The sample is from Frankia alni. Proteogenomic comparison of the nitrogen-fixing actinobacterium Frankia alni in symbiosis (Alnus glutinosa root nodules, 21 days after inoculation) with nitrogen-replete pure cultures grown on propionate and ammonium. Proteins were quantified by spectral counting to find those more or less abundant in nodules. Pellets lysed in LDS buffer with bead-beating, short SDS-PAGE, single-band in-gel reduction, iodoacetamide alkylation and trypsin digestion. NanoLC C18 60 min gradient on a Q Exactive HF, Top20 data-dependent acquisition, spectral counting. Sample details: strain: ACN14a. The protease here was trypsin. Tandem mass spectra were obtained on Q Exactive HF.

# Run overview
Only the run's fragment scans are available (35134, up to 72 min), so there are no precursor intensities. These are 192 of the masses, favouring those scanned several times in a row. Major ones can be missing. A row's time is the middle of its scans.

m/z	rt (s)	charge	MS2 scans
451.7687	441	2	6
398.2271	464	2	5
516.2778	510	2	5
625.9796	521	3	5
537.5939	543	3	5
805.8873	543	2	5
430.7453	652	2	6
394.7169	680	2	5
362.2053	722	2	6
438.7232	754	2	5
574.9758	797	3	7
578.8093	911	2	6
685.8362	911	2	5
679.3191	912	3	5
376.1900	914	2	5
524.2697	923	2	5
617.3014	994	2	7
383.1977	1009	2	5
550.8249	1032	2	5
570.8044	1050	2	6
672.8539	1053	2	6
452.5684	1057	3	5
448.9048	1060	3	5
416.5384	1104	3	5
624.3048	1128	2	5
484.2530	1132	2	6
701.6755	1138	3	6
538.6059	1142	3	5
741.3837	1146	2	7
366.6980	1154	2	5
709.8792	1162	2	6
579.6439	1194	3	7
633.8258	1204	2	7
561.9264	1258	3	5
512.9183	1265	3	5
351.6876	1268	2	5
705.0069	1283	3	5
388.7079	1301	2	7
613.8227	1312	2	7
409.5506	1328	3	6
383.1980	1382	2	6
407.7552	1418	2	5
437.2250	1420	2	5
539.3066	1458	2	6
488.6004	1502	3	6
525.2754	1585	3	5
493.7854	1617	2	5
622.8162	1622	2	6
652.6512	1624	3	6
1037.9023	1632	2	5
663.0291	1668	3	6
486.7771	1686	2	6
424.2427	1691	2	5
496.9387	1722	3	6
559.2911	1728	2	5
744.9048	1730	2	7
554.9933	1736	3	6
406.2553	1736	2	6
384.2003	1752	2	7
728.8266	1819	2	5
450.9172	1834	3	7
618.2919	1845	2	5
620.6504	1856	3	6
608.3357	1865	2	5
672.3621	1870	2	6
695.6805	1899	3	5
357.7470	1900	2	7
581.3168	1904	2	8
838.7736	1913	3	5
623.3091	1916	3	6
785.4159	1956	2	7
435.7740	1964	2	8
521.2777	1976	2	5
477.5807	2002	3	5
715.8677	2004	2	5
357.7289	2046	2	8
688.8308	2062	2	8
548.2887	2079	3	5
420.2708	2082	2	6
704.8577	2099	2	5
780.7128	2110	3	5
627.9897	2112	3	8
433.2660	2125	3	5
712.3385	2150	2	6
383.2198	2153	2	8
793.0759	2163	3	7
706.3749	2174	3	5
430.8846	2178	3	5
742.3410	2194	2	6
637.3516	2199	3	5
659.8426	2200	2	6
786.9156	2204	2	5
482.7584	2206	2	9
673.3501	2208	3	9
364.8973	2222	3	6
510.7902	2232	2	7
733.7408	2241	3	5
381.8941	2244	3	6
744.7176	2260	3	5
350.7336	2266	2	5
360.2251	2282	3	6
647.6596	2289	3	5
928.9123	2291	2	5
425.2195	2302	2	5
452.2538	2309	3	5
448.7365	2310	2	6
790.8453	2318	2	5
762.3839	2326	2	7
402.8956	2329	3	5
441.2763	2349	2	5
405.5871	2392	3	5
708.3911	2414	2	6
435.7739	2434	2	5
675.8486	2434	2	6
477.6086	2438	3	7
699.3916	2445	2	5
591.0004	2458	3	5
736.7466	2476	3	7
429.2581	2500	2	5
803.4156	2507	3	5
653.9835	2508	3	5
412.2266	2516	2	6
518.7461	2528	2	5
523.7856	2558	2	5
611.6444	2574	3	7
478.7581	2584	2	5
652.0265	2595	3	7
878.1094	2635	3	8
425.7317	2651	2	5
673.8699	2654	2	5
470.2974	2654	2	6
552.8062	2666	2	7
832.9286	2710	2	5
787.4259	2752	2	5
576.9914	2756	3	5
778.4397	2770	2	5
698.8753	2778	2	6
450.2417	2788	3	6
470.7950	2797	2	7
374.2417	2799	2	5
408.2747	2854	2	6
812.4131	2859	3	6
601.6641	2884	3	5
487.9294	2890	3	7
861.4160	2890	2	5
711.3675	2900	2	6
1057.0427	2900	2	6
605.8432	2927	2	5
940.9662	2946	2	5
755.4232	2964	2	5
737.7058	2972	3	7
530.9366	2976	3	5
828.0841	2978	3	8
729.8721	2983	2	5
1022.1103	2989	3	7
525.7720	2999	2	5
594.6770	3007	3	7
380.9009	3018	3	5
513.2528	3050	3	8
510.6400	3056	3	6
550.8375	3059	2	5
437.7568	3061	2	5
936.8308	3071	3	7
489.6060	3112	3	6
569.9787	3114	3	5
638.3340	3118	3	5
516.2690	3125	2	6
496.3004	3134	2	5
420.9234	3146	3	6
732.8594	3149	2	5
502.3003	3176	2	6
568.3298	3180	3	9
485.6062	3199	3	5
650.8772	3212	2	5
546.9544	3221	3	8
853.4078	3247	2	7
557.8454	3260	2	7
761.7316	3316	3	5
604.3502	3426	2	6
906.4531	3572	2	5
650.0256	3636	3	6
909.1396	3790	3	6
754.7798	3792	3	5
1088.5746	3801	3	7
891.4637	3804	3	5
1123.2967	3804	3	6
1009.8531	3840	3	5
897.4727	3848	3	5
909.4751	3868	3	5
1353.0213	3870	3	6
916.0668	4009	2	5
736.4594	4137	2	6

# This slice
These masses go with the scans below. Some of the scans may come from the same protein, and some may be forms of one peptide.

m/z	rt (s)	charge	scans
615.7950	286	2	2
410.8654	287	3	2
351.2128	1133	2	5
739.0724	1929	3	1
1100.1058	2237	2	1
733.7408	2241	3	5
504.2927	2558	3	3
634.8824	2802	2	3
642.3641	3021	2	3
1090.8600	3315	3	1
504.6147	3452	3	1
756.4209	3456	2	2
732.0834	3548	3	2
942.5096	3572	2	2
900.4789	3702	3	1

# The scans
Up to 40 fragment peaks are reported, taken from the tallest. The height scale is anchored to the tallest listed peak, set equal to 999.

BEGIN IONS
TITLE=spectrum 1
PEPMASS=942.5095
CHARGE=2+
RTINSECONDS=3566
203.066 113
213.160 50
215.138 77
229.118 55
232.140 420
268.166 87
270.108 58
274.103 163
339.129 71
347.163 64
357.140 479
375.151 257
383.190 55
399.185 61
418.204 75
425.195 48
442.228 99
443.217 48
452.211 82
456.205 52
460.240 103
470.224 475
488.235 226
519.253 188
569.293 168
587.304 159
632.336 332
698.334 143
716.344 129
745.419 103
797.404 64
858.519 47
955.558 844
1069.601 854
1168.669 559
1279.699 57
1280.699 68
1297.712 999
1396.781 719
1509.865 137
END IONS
Assignment: SDATLVEVNPLILTADGR [very high]
Fragment annotation: b2 203.066, internal LV 213.160, internal TL 215.138, internal VE 229.118, y2 232.140, b3 274.103, b4-H2O 357.140, b4 375.151, y4 418.204, internal VEVN 442.228, a5 460.240, b5-H2O 470.224, b5 488.235, y5 519.253, b6-H2O 569.293, b6 587.304, y6 632.336, b7-H2O 698.334, b7 716.344, y7 745.419, b8-H2O 797.404, y9 955.558, y10 1069.601, y11 1168.669, y12-H2O 1279.699, y12-H2O isotope 1280.699, y12 1297.712, y13 1396.781, y14 1509.865

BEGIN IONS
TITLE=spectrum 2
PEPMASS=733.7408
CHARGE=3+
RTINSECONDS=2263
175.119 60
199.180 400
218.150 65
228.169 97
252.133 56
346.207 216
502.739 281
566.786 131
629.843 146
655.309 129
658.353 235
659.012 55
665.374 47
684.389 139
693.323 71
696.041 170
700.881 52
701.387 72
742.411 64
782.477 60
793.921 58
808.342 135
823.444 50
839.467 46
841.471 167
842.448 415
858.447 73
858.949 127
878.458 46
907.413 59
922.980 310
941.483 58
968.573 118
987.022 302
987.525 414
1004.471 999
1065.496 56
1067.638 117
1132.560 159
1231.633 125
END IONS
Assignment: ILKEANLSVVKPVDTMDGAAK [very high]
Fragment annotation: a2 199.180, y2 218.150, internal VK 228.169, y4 346.207, y10²⁺ 502.739, y11²⁺ 566.786, y19³⁺ 658.353, y7 693.323, y20³⁺ 696.041, b7 782.477, y8 808.342, y17²⁺ 858.447, y17²⁺ isotope 858.949, y9 907.413, y18²⁺ 922.980, b9 968.573, y19²⁺ 987.022, y19²⁺ isotope 987.525, y10 1004.471, b10 1067.638, y11 1132.560, y12 1231.633

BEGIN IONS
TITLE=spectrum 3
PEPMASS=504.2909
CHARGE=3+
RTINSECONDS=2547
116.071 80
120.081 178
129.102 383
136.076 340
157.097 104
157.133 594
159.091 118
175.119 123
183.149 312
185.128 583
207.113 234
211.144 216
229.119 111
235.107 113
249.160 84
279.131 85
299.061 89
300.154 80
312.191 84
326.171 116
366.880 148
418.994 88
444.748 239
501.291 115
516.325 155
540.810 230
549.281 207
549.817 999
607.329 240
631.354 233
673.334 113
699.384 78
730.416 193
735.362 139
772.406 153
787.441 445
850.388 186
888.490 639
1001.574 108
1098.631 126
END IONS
Assignment: IAIDPLTGVDAAKAR [very high]
Fragment annotation: internal GV-CO 129.102, internal GV 157.097, a2 157.133, y1 175.119, internal PL-CO 183.149, b2 185.128, internal PL 211.144, internal ID 229.119, internal AID 300.154, internal PLT 312.191, internal IDP 326.171, y9²⁺ 444.748, y10²⁺ 501.291, y5 516.325, y11-H2O²⁺ 540.810, y11²⁺ 549.817, y12²⁺ 607.329, y6 631.354, y14²⁺ 699.384, y7 730.416, y8 787.441, y9 888.490, y10 1001.574, y11 1098.631

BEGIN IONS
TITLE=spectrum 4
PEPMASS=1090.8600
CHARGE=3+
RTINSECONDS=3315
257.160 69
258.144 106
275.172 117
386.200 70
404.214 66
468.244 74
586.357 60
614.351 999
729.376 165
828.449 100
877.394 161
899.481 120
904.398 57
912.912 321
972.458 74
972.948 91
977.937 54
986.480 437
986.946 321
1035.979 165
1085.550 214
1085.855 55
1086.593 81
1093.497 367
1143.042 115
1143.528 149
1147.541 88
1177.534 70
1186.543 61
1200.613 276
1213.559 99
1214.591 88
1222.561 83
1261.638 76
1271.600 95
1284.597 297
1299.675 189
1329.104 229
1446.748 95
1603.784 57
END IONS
Assignment: VSLDENADFRHPENEAFVDVSAVDPLEQK [very high]
Fragment annotation: y2-H2O 257.160, y2-NH3 258.144, y2 275.172, y3-H2O 386.200, y3 404.214, internal PLEQ 468.244, y5 614.351, y6 729.376, y7 828.449, b15²⁺ 877.394, y8 899.481, b16-NH3²⁺ 904.398, b16²⁺ 912.912, b17-NH3²⁺ 977.937, b18²⁺ 1035.979, b19²⁺ 1093.497, b10 1147.541, b21-H2O²⁺ 1177.534, b21²⁺ 1186.543, y11 1200.613, b22-NH3²⁺ 1213.559, b23²⁺ 1271.600, b11 1284.597, y12 1299.675, b24²⁺ 1329.104, y13 1446.748

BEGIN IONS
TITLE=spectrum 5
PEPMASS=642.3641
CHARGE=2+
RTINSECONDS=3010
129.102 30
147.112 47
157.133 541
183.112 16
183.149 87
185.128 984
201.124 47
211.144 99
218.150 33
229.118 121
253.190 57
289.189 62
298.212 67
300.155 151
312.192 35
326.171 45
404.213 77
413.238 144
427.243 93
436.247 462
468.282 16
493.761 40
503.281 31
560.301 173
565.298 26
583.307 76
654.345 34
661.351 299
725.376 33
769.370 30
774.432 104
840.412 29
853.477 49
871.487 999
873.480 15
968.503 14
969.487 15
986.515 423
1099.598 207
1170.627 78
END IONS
Compared with scan 3, the neutral mass is about 227.14 Da lighter. The peaks in common include that scan's b2. Moved by the same mass: that scan's y5 to 289.189 (y3 here), y6 to 404.213 (y4 here), y7 to 503.281 (y5 here), y8 to 560.301 (y6 here), y9 to 661.351 (y7 here).
Assignment: IAIDPLTGVDAAK [very high]
Fragment annotation: y1-H2O 129.102, y1 147.112, a2 157.133, internal PL-CO 183.149, b2 185.128, y2-NH3 201.124, internal PL 211.144, y2 218.150, internal ID 229.118, y3 289.189, b3 298.212, internal AID 300.155, internal PLT 312.192, internal IDP 326.171, y4 404.213, b4 413.238, y9-H2O²⁺ 427.243, y9²⁺ 436.247, internal PLTGV 468.282, y10²⁺ 493.761, y5 503.281, y6 560.301, internal PLTGVD 583.307, y7 661.351, y8 774.432, y9-H2O 853.477, y9 871.487, y10-H2O 968.503, y10-NH3 969.487, y10 986.515, y11 1099.598, y12 1170.627

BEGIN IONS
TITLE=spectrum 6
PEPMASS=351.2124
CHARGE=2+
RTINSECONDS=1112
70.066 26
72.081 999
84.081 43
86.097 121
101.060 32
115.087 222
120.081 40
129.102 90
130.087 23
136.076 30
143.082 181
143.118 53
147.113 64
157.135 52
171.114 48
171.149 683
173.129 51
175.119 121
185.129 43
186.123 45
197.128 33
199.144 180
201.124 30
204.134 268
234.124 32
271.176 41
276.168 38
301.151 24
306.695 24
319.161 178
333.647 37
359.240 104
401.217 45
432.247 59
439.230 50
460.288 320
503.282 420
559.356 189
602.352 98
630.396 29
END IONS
Assignment: VVALDGK [very high]
Fragment annotation: Imm-V 72.081, Imm-K-NH3 84.081, Imm-L/I 86.097, y1-H2O 129.102, y1-NH3 130.087, internal VA-CO 143.118, y1 147.113, internal AL-CO 157.135, internal VA 171.114, a2 171.149, internal AL 185.129, y2-H2O 186.123, b2 199.144, y2 204.134, y3-H2O 301.151, y3 319.161, y4 432.247, y5 503.282, y6 602.352

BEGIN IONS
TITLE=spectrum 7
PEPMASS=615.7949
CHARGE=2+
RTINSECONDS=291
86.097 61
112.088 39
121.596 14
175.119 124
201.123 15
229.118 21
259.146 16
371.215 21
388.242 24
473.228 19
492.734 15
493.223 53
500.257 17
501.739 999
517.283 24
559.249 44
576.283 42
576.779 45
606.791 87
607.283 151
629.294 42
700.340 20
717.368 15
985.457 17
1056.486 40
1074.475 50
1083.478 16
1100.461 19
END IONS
Assignment: LDGNNAEEGRR [very high]
Fragment annotation: Imm-L/I 86.097, Imm-R-NH3 112.088, y1 175.119, a2 201.123, b2 229.118, y3-NH3 371.215, y3 388.242, y8²⁺ 473.228, y9-H2O²⁺ 492.734, y9-NH3²⁺ 493.223, y4-NH3 500.257, y9²⁺ 501.739, y4 517.283, y10²⁺ 559.249, precursor-H2O²⁺ 606.791, precursor-NH3²⁺ 607.283, y5-NH3 629.294, y6-NH3 700.340, y6 717.368, y9-NH3 985.457, b10 1056.486, y10-NH3 1100.461

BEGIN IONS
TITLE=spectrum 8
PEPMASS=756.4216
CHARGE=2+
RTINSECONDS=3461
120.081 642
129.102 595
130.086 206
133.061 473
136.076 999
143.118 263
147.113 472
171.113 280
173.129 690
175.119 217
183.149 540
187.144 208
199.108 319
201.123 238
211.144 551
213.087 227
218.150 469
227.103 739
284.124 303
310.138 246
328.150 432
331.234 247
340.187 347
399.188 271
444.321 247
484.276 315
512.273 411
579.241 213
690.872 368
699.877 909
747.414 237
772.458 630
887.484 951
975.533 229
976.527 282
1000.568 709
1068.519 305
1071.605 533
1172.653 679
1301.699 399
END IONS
Assignment: LPETALDGAAELLAK [very high]
Fragment annotation: y1-H2O 129.102, y1-NH3 130.086, y1 147.113, a2 183.149, internal PE-CO 199.108, y2-NH3 201.123, b2 211.144, y2 218.150, internal PE 227.103, internal PET-H2O 310.138, internal PET 328.150, y3 331.234, b3 340.187, internal PETA 399.188, y4 444.321, a5 484.276, b5 512.273, y14-H2O²⁺ 690.872, y14²⁺ 699.877, precursor-H2O²⁺ 747.414, y8 772.458, y9 887.484, y10 1000.568, b11 1068.519, y11 1071.605, y12 1172.653, y13 1301.699

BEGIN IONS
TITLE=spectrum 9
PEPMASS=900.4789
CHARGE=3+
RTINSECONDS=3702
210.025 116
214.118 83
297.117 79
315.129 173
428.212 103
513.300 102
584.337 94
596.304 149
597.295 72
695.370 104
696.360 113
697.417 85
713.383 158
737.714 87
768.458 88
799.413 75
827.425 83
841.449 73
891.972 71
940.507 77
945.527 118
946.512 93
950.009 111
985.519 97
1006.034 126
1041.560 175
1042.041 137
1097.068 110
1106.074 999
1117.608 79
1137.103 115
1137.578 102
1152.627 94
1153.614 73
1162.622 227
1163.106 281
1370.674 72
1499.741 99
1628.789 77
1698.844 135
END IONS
Assignment: EANLSVVKPVDTMDGAAKLAAELAAAAA picked at isotope +2 [high]
Fragment annotation: y3-H2O 214.118, b3-H2O 297.117, b3 315.129, b4 428.212, b6-H2O 596.304, b6-NH3 597.295, b7-H2O 695.370, b7-NH3 696.360, b7 713.383, b20²⁺ 1006.034, b21²⁺ 1041.560, b22-H2O²⁺ 1097.068, b22²⁺ 1106.074, b11 1152.627, b23-H2O²⁺ 1153.614, b23²⁺ 1162.622, b14 1499.741, b17 1698.844

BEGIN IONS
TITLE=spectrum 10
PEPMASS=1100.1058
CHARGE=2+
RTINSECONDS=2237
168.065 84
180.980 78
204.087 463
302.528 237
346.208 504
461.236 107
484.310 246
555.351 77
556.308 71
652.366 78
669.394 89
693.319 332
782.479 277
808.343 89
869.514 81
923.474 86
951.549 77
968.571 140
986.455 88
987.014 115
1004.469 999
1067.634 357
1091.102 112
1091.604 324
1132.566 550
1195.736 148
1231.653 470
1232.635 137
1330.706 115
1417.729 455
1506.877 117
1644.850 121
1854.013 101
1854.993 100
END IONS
Same neutral mass as scan 2, at another charge and at about the same time. Recurring here: that scan's b10, y4, y7, y8, y10, y11, y12 and y19²⁺.
Assignment: ILKEANLSVVKPVDTMDGAAK [very high]
Fragment annotation: y4 346.208, y5 461.236, b4 484.310, b5 555.351, b6-NH3 652.366, b6 669.394, y7 693.319, b7 782.479, y8 808.343, b8 869.514, b9-NH3 951.549, b9 968.571, y10-H2O 986.455, y19²⁺ 987.014, y10 1004.469, b10 1067.634, precursor-H2O²⁺ 1091.102, precursor-NH3²⁺ 1091.604, y11 1132.566, b11 1195.736, y12 1231.653, y13 1330.706, y14 1417.729, b14 1506.877, y16 1644.850, b17 1854.013

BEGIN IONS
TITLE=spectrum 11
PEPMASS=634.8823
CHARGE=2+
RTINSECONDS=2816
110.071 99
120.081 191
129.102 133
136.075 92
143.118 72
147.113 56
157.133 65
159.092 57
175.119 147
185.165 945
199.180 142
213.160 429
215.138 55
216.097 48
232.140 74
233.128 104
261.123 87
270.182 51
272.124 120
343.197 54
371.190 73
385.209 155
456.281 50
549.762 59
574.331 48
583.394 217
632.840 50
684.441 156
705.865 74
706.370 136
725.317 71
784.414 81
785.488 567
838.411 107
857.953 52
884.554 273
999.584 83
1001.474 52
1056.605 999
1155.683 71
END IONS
Assignment: IVGDVTTPLVVR [very high]
Fragment annotation: y1 175.119, a2 185.165, b2 213.160, b3 270.182, internal VGD 272.124, internal VGDV 371.190, b4 385.209, y5 583.394, y6 684.441, y7 785.488, y8 884.554, y9 999.584, y10 1056.605, y11 1155.683

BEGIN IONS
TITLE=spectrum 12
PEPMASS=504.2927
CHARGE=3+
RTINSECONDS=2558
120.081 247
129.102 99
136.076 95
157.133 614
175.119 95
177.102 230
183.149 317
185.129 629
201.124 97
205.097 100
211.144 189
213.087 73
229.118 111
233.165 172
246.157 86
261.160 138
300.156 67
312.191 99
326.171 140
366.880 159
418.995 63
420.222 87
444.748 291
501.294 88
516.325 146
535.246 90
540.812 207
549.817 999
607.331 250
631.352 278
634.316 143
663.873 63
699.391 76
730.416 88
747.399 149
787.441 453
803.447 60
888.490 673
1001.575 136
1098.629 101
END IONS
The same precursor as scan 3 and at about the same time. Shared peaks include that scan's y9, y9²⁺, y10, y10²⁺, y11, y11²⁺, y12²⁺ and y14²⁺.
Assignment: IAIDPLTGVDAAKAR [very high]
Fragment annotation: a2 157.133, y1 175.119, internal PL-CO 183.149, b2 185.129, internal ID-CO 201.124, internal PL 211.144, internal DP 213.087, internal ID 229.118, y2 246.157, internal AID 300.156, internal PLT 312.191, internal IDP 326.171, y9²⁺ 444.748, y10²⁺ 501.294, y5 516.325, y11-H2O²⁺ 540.812, y11²⁺ 549.817, y12²⁺ 607.331, y6 631.352, y13²⁺ 663.873, y14²⁺ 699.391, y7 730.416, y8 787.441, y9 888.490, y10 1001.575, y11 1098.629

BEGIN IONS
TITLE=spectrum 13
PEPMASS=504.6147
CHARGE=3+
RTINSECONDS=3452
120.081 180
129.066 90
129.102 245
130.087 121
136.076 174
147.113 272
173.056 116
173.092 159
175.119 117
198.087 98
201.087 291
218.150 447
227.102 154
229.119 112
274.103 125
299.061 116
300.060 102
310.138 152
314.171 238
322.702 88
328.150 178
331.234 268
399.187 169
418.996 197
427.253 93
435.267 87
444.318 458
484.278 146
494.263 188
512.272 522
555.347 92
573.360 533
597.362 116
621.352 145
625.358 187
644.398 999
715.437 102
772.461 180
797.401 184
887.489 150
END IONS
The same neutral mass as scan 8, at another charge and at about the same time. The peaks in common include scan 8's b5, y1, y2, y3, y4, y8 and y9.
Assignment: LPETALDGAAELLAK [very high]
Fragment annotation: internal GA 129.066, y1-H2O 129.102, y1-NH3 130.087, y1 147.113, internal DG 173.056, internal TA 173.092, internal AE 201.087, y2 218.150, internal PE 227.102, internal LD 229.119, internal PET-H2O 310.138, internal AEL 314.171, y6²⁺ 322.702, internal PET 328.150, y3 331.234, internal PETA 399.187, internal AELL 427.253, y4 444.318, a5 484.278, b5-H2O 494.263, b5 512.272, y5-H2O 555.347, y5 573.360, a6 597.362, b6 625.358, y6 644.398, y7 715.437, y8 772.461, b8 797.401, y9 887.489

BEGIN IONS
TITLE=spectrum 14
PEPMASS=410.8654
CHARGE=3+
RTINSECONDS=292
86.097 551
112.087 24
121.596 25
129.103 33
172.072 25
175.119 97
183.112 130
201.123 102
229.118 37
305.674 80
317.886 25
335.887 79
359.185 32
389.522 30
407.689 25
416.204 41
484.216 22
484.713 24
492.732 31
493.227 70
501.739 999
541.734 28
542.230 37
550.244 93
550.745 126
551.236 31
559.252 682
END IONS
The same neutral mass as scan 7, at another charge and at about the same time. Shared peaks include scan 7's b2, y1, y9²⁺ and y10²⁺.
Assignment: LDGNNAEEGRR [very high]
Fragment annotation: Imm-L/I 86.097, Imm-R-NH3 112.087, internal GN 172.072, y1 175.119, a2 201.123, b2 229.118, y6²⁺ 359.185, y7-NH3²⁺ 407.689, y7²⁺ 416.204, y9-H2O²⁺ 492.732, y9-NH3²⁺ 493.227, y9²⁺ 501.739, y10-H2O²⁺ 550.244, y10-NH3²⁺ 550.745, y10²⁺ 559.252

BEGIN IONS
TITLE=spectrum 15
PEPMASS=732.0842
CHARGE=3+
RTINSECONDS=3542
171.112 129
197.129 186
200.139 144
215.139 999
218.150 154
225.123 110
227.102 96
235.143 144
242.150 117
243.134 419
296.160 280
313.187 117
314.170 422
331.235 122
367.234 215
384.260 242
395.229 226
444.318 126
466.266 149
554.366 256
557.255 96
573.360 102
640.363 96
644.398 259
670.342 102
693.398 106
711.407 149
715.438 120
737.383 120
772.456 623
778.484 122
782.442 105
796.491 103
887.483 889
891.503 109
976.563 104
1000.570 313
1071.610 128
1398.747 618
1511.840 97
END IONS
Relative to scan 8, this peptide measures about 682.40 Da heavier. The peaks in common include scan 8's y2, y3, y4, y8, y9, y10 and y11.
Assignment: EIAVAAKLPETALDGAAELLAK [very high]
Fragment annotation: internal AV 171.112, y2-H2O 200.139, a2 215.139, y2 218.150, b2-H2O 225.123, internal PE 227.102, internal AVA 242.150, b2 243.134, b3-H2O 296.160, internal AVAA 313.187, b3 314.170, y3 331.235, internal AAKL 384.260, b4-H2O 395.229, y4 444.318, b5-H2O 466.266, y5 573.360, y6 644.398, y7 715.438, y8 772.456, b8-H2O 778.484, b8 796.491, y9 887.483, y18²⁺ 891.503, y20²⁺ 976.563, y10 1000.570, y11 1071.610, y14 1398.747, y15 1511.840

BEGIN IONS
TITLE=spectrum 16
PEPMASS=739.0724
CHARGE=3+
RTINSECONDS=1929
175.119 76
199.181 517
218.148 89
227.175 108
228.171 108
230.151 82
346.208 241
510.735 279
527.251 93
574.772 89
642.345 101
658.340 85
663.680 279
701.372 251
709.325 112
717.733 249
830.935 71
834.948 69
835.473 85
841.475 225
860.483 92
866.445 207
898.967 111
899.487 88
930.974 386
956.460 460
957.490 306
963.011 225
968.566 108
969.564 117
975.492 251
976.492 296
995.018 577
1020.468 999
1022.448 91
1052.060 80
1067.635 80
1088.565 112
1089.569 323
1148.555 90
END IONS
Against scan 2, this peptide measures about 15.99 Da heavier. Recurring here: that scan's b9, b10, y2 and y4. Shifted by that mass, divided by the ion's charge: scan 2's y7 to 709.325, y10 to 1020.468, y10²⁺ to 510.735, y11 to 1148.555, y17²⁺ to 866.445.
Assignment: ILKEANLSVVKPVDTM[+15.9949]DGAAK [very high]
Fragment annotation: a2 199.181, y2 218.148, b2 227.175, internal VK 228.171, y4 346.208, y10²⁺ 510.735, y19³⁺ 663.680, y20³⁺ 701.372, y7 709.325, precursor-CH4SO³⁺ 717.733, y16²⁺ 830.935, y17²⁺ 866.445, y18-CH4SO²⁺ 898.967, y18²⁺ 930.974, b9 968.566, b9 isotope 969.564, y19²⁺ 995.018, y10 1020.468, b10 1067.635, y11 1148.555

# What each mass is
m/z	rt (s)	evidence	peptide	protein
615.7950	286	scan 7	LDGNNAEEGRR	sucC
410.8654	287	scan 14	LDGNNAEEGRR	sucC
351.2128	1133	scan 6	VVALDGK	sucC
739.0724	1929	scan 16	ILKEANLSVVKPVDTM[+15.9949]DGAAK	sucC
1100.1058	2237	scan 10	ILKEANLSVVKPVDTMDGAAK	sucC
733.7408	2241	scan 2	ILKEANLSVVKPVDTMDGAAK	sucC
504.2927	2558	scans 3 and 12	IAIDPLTGVDAAKAR	sucC
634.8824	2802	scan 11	IVGDVTTPLVVR	sucC
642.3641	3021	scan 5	IAIDPLTGVDAAK	sucC
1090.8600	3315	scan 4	VSLDENADFRHPENEAFVDVSAVDPLEQK	sucC
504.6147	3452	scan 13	LPETALDGAAELLAK	sucC
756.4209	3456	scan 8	LPETALDGAAELLAK	sucC
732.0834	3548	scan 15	EIAVAAKLPETALDGAAELLAK	sucC
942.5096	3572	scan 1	SDATLVEVNPLILTADGR	sucC
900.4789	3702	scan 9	EANLSVVKPVDTMDGAAKLAAELAAAAA picked at isotope +2	sucC

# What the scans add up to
- Scans 1, 2, 3, 4, 5, 6, 7, 8, 9, 10, 11, 12, 13, 14, 15 and 16: 11 peptides of Succinate--CoA ligase [ADP-forming] subunit beta (sucC, Q0RRK0). These scans cover residues 156-192, 200-253 and 352-405 of its 405 residues.